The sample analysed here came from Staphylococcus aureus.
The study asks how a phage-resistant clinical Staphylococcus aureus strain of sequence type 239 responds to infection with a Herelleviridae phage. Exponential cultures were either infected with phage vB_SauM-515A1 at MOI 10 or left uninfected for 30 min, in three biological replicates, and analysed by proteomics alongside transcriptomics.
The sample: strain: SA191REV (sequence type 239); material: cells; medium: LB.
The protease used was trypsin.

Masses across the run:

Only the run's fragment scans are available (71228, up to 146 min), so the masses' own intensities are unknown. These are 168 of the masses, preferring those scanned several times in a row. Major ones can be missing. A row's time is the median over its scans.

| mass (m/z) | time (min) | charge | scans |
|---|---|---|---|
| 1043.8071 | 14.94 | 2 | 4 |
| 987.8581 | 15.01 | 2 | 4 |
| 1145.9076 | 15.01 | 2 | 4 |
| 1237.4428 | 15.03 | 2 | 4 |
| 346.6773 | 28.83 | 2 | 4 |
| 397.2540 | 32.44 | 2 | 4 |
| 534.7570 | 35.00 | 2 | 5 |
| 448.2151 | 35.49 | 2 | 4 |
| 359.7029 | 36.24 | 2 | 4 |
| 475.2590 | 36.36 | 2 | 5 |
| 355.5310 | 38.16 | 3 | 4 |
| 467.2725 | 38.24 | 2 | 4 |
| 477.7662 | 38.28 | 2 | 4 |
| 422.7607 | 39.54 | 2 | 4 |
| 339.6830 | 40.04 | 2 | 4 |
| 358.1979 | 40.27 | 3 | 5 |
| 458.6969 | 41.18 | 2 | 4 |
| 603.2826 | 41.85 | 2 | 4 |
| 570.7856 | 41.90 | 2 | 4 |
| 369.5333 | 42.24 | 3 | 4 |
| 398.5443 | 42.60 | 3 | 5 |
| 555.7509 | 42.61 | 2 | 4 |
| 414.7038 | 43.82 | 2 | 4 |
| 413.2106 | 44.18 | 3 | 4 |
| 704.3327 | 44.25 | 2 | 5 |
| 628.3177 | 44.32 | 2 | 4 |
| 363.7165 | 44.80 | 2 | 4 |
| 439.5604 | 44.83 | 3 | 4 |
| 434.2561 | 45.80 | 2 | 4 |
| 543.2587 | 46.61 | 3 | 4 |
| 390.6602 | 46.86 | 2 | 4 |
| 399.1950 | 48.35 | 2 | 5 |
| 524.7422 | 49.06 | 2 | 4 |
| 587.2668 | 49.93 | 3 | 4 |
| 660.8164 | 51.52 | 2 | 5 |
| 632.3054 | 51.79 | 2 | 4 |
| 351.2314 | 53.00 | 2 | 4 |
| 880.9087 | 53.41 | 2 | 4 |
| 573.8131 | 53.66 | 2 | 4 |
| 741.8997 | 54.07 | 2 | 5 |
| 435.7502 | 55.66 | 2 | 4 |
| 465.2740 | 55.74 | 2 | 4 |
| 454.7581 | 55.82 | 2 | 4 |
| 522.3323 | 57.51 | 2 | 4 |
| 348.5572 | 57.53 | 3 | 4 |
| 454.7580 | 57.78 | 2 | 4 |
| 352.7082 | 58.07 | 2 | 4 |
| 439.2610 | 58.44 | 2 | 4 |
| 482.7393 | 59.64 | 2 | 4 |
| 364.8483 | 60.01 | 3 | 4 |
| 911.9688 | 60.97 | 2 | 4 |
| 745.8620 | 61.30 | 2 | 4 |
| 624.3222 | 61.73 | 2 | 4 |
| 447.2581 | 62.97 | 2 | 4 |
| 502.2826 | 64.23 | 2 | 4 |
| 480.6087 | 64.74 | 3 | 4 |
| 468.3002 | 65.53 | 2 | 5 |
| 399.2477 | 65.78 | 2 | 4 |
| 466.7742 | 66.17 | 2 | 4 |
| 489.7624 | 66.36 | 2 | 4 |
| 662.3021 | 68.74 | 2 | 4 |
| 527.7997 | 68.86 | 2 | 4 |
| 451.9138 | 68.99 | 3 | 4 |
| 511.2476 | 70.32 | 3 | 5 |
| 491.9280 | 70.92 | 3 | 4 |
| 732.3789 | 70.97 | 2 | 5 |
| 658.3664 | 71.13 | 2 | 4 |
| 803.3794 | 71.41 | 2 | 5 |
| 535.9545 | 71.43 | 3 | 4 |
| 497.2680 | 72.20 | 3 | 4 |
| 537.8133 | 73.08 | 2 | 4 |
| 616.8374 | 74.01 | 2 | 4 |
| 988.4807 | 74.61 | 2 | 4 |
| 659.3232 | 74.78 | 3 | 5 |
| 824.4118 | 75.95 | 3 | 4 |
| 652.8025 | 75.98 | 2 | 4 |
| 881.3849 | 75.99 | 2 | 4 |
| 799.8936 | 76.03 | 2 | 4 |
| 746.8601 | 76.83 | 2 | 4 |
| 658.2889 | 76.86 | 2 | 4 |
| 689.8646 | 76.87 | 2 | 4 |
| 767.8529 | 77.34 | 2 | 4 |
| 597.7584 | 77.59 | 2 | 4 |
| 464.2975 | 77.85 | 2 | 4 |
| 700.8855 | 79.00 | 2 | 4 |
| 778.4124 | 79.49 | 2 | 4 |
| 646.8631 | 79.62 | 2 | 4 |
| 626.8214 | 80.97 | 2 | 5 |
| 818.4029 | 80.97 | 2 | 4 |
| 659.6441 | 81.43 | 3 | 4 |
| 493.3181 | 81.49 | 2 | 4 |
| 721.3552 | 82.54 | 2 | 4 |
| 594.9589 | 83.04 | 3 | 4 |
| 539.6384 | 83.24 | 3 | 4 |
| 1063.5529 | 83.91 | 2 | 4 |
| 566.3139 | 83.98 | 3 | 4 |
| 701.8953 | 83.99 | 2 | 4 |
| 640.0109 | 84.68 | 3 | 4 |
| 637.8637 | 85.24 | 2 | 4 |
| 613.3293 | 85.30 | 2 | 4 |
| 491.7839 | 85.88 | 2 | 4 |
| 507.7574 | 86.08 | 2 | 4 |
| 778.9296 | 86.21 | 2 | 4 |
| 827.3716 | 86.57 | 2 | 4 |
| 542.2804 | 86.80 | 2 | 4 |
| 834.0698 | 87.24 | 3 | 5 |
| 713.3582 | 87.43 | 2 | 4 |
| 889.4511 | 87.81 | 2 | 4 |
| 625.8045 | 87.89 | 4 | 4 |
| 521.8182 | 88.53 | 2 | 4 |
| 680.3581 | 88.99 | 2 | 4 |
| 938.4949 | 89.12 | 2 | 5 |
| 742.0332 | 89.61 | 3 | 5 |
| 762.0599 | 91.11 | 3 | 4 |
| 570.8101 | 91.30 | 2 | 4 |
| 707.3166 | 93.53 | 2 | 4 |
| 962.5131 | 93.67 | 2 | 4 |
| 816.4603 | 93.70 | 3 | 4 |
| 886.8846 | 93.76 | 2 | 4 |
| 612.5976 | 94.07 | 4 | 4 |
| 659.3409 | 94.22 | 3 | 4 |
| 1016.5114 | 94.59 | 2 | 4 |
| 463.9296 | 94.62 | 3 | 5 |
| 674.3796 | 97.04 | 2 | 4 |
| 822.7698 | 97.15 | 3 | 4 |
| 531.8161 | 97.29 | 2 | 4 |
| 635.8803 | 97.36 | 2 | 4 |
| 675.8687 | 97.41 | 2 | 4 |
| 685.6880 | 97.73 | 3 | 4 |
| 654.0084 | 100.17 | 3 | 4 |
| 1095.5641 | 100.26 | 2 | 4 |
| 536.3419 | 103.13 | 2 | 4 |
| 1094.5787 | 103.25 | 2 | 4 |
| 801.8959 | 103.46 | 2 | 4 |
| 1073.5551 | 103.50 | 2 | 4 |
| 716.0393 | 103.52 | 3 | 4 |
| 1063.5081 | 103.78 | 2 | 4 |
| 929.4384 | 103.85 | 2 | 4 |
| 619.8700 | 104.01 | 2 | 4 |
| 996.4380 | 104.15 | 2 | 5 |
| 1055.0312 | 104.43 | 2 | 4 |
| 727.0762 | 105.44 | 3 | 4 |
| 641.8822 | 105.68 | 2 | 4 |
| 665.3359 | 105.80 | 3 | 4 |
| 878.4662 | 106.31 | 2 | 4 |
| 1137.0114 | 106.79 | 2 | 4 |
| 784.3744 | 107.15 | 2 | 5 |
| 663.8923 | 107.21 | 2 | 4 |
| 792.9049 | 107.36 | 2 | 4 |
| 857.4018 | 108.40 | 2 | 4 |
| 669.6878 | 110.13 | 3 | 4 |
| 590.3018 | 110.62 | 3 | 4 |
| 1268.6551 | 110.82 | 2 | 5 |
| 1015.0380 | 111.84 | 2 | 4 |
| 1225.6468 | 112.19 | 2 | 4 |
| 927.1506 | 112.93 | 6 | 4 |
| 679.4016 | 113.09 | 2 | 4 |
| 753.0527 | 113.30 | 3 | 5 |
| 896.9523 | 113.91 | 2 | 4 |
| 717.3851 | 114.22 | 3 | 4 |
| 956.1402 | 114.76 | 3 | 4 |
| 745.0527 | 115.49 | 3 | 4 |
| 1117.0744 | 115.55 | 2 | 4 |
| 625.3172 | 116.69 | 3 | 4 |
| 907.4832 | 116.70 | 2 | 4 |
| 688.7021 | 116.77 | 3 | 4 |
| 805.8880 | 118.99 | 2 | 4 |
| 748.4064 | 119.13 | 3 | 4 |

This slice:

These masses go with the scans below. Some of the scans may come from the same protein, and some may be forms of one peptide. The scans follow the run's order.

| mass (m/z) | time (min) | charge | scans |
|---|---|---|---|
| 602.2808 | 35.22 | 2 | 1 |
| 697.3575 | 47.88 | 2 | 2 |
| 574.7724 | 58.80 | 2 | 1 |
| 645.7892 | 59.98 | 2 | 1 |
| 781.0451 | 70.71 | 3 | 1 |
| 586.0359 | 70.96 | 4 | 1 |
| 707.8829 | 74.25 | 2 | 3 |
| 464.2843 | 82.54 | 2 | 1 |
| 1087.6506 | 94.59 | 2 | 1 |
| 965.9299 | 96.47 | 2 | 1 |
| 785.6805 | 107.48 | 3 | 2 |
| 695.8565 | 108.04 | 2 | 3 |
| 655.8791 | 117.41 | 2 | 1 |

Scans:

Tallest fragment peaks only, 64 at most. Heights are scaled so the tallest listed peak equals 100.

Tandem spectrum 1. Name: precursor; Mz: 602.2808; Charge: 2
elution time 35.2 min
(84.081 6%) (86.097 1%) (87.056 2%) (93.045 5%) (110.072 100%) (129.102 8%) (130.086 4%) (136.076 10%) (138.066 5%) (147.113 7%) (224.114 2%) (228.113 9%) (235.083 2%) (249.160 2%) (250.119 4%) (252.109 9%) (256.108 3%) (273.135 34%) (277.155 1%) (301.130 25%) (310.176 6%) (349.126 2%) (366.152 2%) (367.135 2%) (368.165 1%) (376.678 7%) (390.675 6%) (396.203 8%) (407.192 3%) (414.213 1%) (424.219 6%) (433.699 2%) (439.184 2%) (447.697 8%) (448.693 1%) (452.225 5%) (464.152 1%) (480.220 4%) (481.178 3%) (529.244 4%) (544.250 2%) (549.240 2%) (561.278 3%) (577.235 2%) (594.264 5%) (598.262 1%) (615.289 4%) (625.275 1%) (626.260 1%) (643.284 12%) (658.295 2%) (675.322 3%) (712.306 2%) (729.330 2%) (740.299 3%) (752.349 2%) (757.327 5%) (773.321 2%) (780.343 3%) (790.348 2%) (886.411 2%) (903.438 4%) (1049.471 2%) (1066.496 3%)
Proposed peptides:
1. HYLDNHNYK (confidence 99%)
Fragment assignments: 84.081 = K-NH3 immonium | 86.097 = L/I immonium | 87.056 = N immonium | 110.072 = H immonium | 129.102 = y1-H2O | 130.086 = y1-NH3 | 136.076 = Y immonium | 147.113 = y1 | 224.114 = int(NH-CO) | 249.160 = int(YL-CO) | 252.109 = int(NH) | 273.135 = a2 | 277.155 = int(YL) | 301.130 = b2 | 310.176 = y2 | 366.152 = int(NHN) | 367.135 = int(DNH) | 390.675 = b6(2+) | 396.203 = b3-H2O | 407.192 = y3-NH3 | 414.213 = b3 | 424.219 = y3 | 439.184 = b7-NH3(2+) | 447.697 = b7(2+) | 480.220 = int(LDNH) | 481.178 = int(DNHN) | 529.244 = b4 | 544.250 = y4-NH3 | 561.278 = y4 | 615.289 = a5 | 625.275 = b5-H2O | 626.260 = b5-NH3 | 643.284 = b5 | 658.295 = y5-NH3 | 675.322 = y5 | 752.349 = a6 | 773.321 = y6-NH3 | 780.343 = b6 | 790.348 = y6 | 886.411 = y7-NH3 | 903.438 = y7 | 1049.471 = y8-NH3 | 1066.496 = y8

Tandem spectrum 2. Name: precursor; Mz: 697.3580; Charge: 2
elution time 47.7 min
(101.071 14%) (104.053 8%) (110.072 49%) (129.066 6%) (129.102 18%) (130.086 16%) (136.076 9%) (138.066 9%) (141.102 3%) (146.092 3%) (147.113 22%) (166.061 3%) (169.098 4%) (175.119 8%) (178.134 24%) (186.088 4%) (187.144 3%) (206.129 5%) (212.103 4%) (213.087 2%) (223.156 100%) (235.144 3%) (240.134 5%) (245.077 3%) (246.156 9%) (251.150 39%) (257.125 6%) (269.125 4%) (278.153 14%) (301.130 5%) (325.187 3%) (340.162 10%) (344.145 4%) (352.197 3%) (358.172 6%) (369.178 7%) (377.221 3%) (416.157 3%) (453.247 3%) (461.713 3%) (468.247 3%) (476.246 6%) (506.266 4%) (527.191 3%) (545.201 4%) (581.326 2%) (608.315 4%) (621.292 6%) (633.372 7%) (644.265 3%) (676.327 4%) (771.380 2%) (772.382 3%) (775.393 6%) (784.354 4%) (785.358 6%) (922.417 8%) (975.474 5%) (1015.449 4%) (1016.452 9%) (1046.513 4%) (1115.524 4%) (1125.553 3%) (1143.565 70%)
Proposed peptides:
1. HIPAAEVAETEAR (confidence 99%)
Fragment assignments: 110.072 = H immonium | 141.102 = int(PA-CO) | 169.098 = int(PA) | 175.119 = y1 | 223.156 = a2 | 240.134 = int(PAA) | 246.156 = y2 | 251.150 = b2 | 358.172 = y3-NH3 | 369.178 = int(PAAE) | 468.247 = int(PAAEV) | 476.246 = y4 | 676.327 = y6 | 775.393 = y7 | 975.474 = y9 | 1046.513 = y10 | 1125.553 = y11-H2O | 1143.565 = y11

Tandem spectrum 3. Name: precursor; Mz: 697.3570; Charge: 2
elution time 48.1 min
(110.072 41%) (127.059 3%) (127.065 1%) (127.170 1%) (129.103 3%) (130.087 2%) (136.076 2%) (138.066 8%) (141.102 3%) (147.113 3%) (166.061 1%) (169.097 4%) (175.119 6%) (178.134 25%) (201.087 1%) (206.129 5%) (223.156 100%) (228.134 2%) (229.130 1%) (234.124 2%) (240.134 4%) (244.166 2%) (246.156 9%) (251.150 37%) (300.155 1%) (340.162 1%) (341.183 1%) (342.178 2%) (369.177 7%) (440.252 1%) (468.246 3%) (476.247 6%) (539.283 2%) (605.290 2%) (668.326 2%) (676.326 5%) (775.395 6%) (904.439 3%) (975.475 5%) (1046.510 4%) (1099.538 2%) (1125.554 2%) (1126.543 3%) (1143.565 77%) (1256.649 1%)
The same precursor as scan 2 and at about the same time. Shared peaks include scan 2's y1, y2, y4, y6, y7, y9, y10 and y11.
Proposed peptides:
1. HIPAAEVAETEAR (confidence 99%)
Fragment assignments: 110.072 = H immonium | 141.102 = int(PA-CO) | 169.097 = int(PA) | 175.119 = y1 | 201.087 = int(AE) | 223.156 = a2 | 229.130 = y2-NH3 | 240.134 = int(PAA) | 246.156 = y2 | 251.150 = b2 | 300.155 = int(AEV) | 369.177 = int(PAAE) | 468.246 = int(PAAEV) | 476.247 = y4 | 539.283 = int(PAAEVA) | 605.290 = y5 | 676.326 = y6 | 775.395 = y7 | 904.439 = y8 | 975.475 = y9 | 1046.510 = y10 | 1125.554 = y11-H2O | 1126.543 = y11-NH3 | 1143.565 = y11 | 1256.649 = y12

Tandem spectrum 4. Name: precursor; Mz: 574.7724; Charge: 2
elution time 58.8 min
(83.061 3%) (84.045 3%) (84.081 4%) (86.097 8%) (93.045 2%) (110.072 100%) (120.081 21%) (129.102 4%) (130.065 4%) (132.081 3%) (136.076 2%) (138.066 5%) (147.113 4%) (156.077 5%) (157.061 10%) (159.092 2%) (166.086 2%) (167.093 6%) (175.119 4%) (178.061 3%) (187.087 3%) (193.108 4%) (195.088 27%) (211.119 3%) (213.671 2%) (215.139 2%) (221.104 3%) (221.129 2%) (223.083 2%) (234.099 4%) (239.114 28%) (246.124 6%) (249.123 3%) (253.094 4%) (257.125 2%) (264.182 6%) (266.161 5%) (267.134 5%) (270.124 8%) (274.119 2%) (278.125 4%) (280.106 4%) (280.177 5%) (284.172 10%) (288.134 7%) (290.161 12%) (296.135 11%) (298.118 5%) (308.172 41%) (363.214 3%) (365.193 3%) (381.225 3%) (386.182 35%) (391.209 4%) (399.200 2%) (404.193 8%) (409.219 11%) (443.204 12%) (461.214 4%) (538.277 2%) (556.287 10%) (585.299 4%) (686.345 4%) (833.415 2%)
Proposed peptides:
1. EWFTSVDHK (confidence 99%)
Fragment assignments: 84.045 = E-H2O immonium | 84.081 = K-NH3 immonium | 110.072 = H immonium | 120.081 = F immonium | 129.102 = y1-H2O | 147.113 = y1 | 159.092 = W immonium | 266.161 = y2-H2O | 284.172 = y2 | 288.134 = a2 | 298.118 = b2-H2O | 399.200 = y3 | 585.299 = y5 | 686.345 = y6 | 833.415 = y7

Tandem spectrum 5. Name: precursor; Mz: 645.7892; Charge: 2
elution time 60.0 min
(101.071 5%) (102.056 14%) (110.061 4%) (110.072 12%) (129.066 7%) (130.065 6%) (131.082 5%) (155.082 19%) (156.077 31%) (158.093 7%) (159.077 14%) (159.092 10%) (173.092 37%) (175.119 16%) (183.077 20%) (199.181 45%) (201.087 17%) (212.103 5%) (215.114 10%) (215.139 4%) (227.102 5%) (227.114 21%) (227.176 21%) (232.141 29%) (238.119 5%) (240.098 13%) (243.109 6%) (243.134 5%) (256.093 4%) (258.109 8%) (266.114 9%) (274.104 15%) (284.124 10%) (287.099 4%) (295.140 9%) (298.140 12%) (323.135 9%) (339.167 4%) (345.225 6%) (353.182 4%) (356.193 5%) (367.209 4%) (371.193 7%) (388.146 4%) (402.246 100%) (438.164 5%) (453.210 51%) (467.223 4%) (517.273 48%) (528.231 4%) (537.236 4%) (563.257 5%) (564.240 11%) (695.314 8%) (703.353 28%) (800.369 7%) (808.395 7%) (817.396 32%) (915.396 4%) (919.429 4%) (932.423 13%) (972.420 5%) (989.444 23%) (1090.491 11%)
Proposed peptides:
1. EATGDNWDGLGR (confidence 99%)
Fragment assignments: 102.056 = a1 | 131.082 = int(TG-CO) | 158.093 = y1-NH3 | 159.077 = int(TG) | 159.092 = W immonium | 173.092 = a2 | 175.119 = y1 | 183.077 = b2-H2O | 201.087 = b2 | 215.114 = y2-NH3 | 232.141 = y2 | 256.093 = int(TGD-H2O) | 274.104 = int(TGD) | 284.124 = b3-H2O | 287.099 = int(GDN) | 345.225 = y3 | 388.146 = int(TGDN) | 402.246 = y4 | 517.273 = y5 | 537.236 = y10-NH3(2+) | 703.353 = y6 | 800.369 = y7-NH3 | 817.396 = y7 | 915.396 = y8-NH3 | 932.423 = y8 | 972.420 = y9-NH3 | 989.444 = y9 | 1090.491 = y10

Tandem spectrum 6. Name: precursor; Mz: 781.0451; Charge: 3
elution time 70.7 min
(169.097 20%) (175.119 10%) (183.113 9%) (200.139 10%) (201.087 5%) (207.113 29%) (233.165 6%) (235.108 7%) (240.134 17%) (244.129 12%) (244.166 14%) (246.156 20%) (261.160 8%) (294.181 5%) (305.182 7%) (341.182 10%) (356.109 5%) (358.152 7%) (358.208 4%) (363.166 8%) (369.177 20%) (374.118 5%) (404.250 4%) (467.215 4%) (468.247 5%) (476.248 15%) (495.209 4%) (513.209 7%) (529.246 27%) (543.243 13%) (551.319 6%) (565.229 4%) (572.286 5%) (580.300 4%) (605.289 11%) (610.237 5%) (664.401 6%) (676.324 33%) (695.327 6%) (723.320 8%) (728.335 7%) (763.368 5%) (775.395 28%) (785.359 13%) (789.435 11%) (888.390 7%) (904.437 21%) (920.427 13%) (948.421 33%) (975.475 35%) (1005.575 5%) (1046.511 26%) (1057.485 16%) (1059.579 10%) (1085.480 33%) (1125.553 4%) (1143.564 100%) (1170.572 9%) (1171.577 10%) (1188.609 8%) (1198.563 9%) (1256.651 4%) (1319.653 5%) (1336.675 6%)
Compared with scan 2, the neutral mass is about 947.41 Da heavier. Recurring here: that scan's y1, y2, y6, y7, y9, y10 and y11. Moved by the same mass: scan 2's b2 to 1198.563 (b10 here).
Proposed peptides:
1. SFQIDHGYHIPAAEVAETEAR (confidence 99%)
Fragment assignments: 169.097 = int(PA) | 175.119 = y1 | 201.087 = int(AE) | 207.113 = a2 | 235.108 = b2 | 240.134 = int(PAA) | 246.156 = y2 | 358.152 = int(HGY) | 363.166 = b3 | 369.177 = int(PAAE) | 468.247 = int(PAAEV) | 476.248 = b4 | 495.209 = int(HGYH) | 543.243 = b9(2+) | 572.286 = y11(2+) | 605.289 = y5 | 676.324 = y6 | 728.335 = b6 | 775.395 = y7 | 785.359 = b7 | 904.437 = y8 | 920.427 = a8 | 948.421 = b8 | 975.475 = y9 | 1046.511 = y10 | 1057.485 = a9 | 1085.480 = b9 | 1125.553 = y11-H2O | 1143.564 = y11 | 1170.572 = a10 | 1171.577 = a10 13C | 1198.563 = b10 | 1256.651 = y12
Probable co-eluting peptide: SGVMEGNVITAEEVK, 2+, precursor 781.89. Ions: 244.129 = b3 | 789.435 = y7 | 1188.609 = y11 | 1319.653 = y12

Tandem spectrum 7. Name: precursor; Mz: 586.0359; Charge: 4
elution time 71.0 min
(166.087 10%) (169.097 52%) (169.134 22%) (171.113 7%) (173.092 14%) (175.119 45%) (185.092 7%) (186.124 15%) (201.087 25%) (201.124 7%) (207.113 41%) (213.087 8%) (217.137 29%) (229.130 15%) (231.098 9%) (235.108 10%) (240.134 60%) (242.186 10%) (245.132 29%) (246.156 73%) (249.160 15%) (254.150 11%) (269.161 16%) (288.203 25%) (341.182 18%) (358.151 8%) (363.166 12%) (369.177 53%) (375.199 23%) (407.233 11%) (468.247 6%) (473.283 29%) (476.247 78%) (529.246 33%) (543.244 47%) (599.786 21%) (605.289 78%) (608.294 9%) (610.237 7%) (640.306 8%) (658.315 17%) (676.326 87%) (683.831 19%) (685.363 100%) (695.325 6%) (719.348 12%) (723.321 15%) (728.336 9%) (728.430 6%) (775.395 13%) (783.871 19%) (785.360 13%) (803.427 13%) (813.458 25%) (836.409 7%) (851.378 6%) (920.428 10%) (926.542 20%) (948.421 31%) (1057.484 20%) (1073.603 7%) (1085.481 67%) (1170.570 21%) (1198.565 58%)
Same neutral mass as scan 6, in a different charge state and at about the same time. Shared peaks include that scan's b9, b9(2+), b10, y1, y2, y5, y6 and y7.
Proposed peptides:
1. SFQIDHGYHIPAAEVAETEAR (confidence 99%)
Fragment assignments: 169.097 = int(PA) | 171.113 = int(VA) | 173.092 = int(AE-CO) | 175.119 = y1 | 201.087 = int(AE) | 207.113 = a2 | 213.087 = int(ET-H2O) | 229.130 = y2-NH3 | 231.098 = int(ET) | 235.108 = b2 | 240.134 = int(PAA) | 246.156 = y2 | 358.151 = int(HGY) | 363.166 = b3 | 369.177 = int(PAAE) | 375.199 = y3 | 468.247 = int(PAAEV) | 476.247 = b4 | 543.244 = b9(2+) | 599.786 = b10(2+) | 605.289 = y5 | 658.315 = y6-H2O | 676.326 = y6 | 683.831 = b12(2+) | 719.348 = b13(2+) | 728.336 = b6 | 775.395 = y7 | 783.871 = b14(2+) | 785.360 = b7 | 920.428 = a8 | 948.421 = b8 | 1057.484 = a9 | 1085.481 = b9 | 1170.570 = a10 | 1198.565 = b10

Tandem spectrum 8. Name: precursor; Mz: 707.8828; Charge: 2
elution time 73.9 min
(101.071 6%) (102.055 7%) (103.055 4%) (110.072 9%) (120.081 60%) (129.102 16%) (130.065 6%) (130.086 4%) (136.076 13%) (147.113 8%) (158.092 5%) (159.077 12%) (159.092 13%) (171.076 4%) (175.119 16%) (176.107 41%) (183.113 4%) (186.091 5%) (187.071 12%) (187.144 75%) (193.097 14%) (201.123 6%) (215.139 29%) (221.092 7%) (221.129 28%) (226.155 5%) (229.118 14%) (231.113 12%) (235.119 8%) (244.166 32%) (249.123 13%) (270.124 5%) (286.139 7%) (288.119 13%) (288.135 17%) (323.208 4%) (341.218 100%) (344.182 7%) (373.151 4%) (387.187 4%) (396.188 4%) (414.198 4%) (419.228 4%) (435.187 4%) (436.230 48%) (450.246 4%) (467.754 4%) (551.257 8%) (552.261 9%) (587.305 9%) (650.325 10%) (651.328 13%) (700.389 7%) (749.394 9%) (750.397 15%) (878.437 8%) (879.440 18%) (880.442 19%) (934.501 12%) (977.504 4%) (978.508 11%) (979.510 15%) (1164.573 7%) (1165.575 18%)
Proposed peptides:
1. TLEWTTASAIPPK (confidence 90%)
Fragment assignments: 102.055 = E immonium | 129.102 = y1-H2O | 130.086 = y1-NH3 | 147.113 = y1 | 159.092 = W immonium | 187.144 = a2 | 215.139 = b2 | 226.155 = y2-H2O | 244.166 = y2 | 323.208 = y3-H2O | 341.218 = y3 | 344.182 = b3
Probable co-eluting peptide: FTGEVEVVDGGFR, 2+, precursor 706.35. Ions: 175.119 = y1 | 249.123 = b2 | 435.187 = b4 | 436.230 = y4 | 551.257 = y5 | 650.325 = y6 | 749.394 = y7 | 878.437 = y8 | 977.504 = y9

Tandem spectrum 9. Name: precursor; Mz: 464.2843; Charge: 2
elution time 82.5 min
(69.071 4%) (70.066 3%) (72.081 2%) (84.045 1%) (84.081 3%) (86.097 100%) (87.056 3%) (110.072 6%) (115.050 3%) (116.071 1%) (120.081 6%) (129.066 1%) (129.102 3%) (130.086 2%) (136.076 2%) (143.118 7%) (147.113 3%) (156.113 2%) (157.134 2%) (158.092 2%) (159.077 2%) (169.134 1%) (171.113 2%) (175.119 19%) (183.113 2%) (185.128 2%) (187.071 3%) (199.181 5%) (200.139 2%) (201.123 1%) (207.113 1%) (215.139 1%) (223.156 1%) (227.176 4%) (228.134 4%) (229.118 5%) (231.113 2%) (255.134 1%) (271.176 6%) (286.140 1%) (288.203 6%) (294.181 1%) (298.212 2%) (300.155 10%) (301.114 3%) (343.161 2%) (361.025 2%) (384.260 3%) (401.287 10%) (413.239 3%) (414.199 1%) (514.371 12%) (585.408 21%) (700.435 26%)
Proposed peptides:
1. GGIDALLIR (confidence 99%)
Fragment assignments: 86.097 = L/I immonium | 87.056 = a2 | 115.050 = b2 | 143.118 = int(GI-CO) | 157.134 = int(AL-CO) | 158.092 = y1-NH3 | 159.077 = int(DA-CO) | 171.113 = int(GI) | 175.119 = y1 | 185.128 = int(AL) | 187.071 = int(DA) | 199.181 = int(LL-CO) | 200.139 = a3 | 201.123 = int(ID-CO) | 227.176 = int(LL) | 228.134 = b3 | 229.118 = int(ID) | 271.176 = y2-NH3 | 286.140 = int(GID) | 288.203 = y2 | 298.212 = int(ALL) | 300.155 = int(IDA) | 343.161 = b4 | 384.260 = y3-NH3 | 401.287 = y3 | 413.239 = int(IDAL) | 414.199 = b5 | 514.371 = y4 | 585.408 = y5 | 700.435 = y6

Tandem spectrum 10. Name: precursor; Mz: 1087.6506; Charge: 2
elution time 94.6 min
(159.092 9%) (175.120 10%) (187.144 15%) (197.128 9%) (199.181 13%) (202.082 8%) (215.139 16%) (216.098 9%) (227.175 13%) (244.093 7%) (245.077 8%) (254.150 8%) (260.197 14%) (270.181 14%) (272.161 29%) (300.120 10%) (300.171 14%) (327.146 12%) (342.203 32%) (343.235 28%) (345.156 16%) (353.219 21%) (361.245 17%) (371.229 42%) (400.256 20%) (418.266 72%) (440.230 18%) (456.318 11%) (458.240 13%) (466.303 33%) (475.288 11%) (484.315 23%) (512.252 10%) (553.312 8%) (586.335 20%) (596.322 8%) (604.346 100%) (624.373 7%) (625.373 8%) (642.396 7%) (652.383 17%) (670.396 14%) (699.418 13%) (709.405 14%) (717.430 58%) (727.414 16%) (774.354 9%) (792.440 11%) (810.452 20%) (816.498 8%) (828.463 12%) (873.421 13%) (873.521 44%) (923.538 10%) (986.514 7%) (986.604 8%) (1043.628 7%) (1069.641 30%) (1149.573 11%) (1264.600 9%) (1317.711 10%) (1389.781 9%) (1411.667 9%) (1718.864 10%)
Proposed peptides: unknown

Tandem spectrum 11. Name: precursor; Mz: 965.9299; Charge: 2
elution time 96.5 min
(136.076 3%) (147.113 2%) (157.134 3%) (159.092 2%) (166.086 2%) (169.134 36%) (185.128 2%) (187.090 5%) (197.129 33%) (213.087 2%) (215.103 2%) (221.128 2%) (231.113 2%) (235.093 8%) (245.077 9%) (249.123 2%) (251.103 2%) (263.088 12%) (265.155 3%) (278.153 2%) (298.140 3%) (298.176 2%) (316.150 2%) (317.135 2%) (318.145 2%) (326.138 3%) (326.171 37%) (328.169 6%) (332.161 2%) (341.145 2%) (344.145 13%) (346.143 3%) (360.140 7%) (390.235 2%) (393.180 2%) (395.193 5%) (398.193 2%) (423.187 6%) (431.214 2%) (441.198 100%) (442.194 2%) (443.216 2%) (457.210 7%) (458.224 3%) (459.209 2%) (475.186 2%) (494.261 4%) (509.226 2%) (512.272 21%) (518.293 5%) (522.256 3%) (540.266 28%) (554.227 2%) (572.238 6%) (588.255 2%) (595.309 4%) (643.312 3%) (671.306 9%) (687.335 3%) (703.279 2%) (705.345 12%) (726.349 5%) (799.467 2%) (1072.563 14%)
Proposed peptides: none found

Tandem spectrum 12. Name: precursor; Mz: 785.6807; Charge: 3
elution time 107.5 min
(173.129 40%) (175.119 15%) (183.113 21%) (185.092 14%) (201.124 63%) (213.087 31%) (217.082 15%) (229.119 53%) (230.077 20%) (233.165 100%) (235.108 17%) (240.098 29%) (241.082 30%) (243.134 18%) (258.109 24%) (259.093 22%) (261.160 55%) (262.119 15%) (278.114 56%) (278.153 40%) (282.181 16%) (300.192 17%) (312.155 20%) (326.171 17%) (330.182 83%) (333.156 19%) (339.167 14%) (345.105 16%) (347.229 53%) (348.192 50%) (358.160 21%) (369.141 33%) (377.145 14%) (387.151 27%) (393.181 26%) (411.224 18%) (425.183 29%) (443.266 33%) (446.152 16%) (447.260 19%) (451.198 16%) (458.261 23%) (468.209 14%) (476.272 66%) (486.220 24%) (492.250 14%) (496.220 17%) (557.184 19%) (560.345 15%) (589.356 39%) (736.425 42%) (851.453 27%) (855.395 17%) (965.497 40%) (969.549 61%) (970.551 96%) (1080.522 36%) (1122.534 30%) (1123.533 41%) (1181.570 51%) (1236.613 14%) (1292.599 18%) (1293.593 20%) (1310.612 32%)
Proposed peptides:
1. YNFAITPDWNDYDTFVDMK (confidence 90%)
Fragment assignments: 278.114 = b2 | 278.153 = y2 | 393.181 = y3 | 425.183 = b3 | 492.250 = y4 | 496.220 = b4 | 855.395 = y7

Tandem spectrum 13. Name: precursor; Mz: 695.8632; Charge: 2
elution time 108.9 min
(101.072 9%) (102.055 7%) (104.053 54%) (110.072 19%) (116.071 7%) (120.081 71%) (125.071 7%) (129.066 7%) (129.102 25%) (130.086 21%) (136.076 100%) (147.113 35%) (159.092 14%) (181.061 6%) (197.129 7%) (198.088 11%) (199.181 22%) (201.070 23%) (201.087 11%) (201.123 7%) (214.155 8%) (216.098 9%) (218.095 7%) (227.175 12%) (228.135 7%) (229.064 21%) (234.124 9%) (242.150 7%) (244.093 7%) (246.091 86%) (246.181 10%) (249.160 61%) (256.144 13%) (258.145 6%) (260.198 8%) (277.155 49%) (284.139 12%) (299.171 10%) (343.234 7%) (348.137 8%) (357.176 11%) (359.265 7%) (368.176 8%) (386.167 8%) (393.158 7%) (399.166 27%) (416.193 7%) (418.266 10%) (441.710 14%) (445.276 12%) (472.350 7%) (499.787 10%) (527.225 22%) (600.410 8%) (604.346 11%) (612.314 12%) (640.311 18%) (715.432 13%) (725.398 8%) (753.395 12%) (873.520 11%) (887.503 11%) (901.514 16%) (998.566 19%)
Proposed peptides:
1. MNFPWDQLLVK (confidence 99%)
Fragment assignments: 101.072 = Q immonium | 104.053 = M immonium | 120.081 = F immonium | 129.102 = y1-H2O | 130.086 = y1-NH3 | 147.113 = y1 | 159.092 = W immonium | 218.095 = a2 | 229.064 = b2-NH3 | 246.091 = b2 | 246.181 = y2 | 357.176 = int(DQL) | 359.265 = y3 | 393.158 = b3 | 399.166 = int(PWD) | 472.350 = y4 | 499.787 = y8(2+) | 527.225 = int(PWDQ) | 600.410 = y5 | 640.311 = int(PWDQL) | 715.432 = y6 | 753.395 = int(PWDQLL) | 901.514 = y7 | 998.566 = y8

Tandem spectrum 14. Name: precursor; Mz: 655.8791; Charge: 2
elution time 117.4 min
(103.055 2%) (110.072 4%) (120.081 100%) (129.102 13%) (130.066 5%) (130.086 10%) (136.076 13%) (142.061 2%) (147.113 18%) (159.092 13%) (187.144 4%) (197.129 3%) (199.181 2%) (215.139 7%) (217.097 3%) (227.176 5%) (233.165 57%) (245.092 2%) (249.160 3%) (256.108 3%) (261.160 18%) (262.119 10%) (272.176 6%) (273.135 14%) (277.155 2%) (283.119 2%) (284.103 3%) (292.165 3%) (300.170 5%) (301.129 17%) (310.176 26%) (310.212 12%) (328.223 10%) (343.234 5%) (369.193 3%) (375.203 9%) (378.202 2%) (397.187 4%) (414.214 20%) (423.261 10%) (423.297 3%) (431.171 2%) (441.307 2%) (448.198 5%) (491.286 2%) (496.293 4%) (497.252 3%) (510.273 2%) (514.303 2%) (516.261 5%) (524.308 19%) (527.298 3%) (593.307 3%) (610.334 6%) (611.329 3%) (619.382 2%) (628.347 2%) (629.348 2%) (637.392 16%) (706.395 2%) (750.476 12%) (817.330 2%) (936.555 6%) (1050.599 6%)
Proposed peptides:
1. LFNWLLTLYK (confidence 99%)
Fragment assignments: 120.081 = F immonium | 129.102 = y1-H2O | 130.086 = y1-NH3 | 136.076 = Y immonium | 147.113 = y1 | 159.092 = W immonium | 187.144 = int(LT-CO) | 197.129 = int(LT-H2O) | 199.181 = int(LL-CO) | 215.139 = int(LT) | 227.176 = int(LL) | 233.165 = a2 | 249.160 = int(LY-CO) | 261.160 = b2 | 262.119 = int(FN) | 272.176 = int(WL-CO) | 273.135 = int(NW-CO) | 277.155 = int(LY) | 292.165 = y2-H2O | 300.170 = int(WL) | 301.129 = int(NW) | 310.176 = y2 | 310.212 = int(LLT-H2O) | 328.223 = int(LLT) | 375.203 = b3 | 378.202 = int(TLY) | 414.214 = int(NWL) | 423.261 = y3 | 441.307 = int(LLTL) | 448.198 = int(FNW) | 491.286 = int(LTLY) | 514.303 = int(WLLT) | 524.308 = y4 | 527.298 = int(NWLL) | 619.382 = y5-H2O | 637.392 = y5 | 750.476 = y6 | 936.555 = y7 | 1050.599 = y8

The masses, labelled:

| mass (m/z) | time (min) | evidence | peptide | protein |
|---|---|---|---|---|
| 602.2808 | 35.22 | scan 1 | HYLDNHNYK | qoxB |
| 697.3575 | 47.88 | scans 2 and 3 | HIPAAEVAETEAR | qoxB |
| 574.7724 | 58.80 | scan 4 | EWFTSVDHK | qoxB |
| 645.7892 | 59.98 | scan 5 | EATGDNWDGLGR | qoxB |
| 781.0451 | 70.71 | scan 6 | SFQIDHGYHIPAAEVAETEAR | qoxB |
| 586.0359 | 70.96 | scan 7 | SFQIDHGYHIPAAEVAETEAR | qoxB |
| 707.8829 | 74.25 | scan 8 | TLEWTTASAIPPK | qoxB |
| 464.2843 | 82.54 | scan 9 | GGIDALLIR | qoxB |
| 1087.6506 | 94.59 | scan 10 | not assigned | - |
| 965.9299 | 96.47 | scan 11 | not assigned | - |
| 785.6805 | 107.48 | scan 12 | YNFAITPDWNDYDTFVDMK | qoxB |
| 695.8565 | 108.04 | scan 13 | MNFPWDQLLVK | qoxB |
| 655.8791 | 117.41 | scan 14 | LFNWLLTLYK | qoxB |

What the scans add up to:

- Scans 1, 2, 3, 4, 5, 6, 7, 8, 9, 12, 13 and 14: 10 peptides of Probable quinol oxidase subunit 1 (qoxB, Q99V37). These scans cover residues 1-11, 46-54, 71-79, 358-367, 522-565, 570-578 and 626-646 of its 662 residues.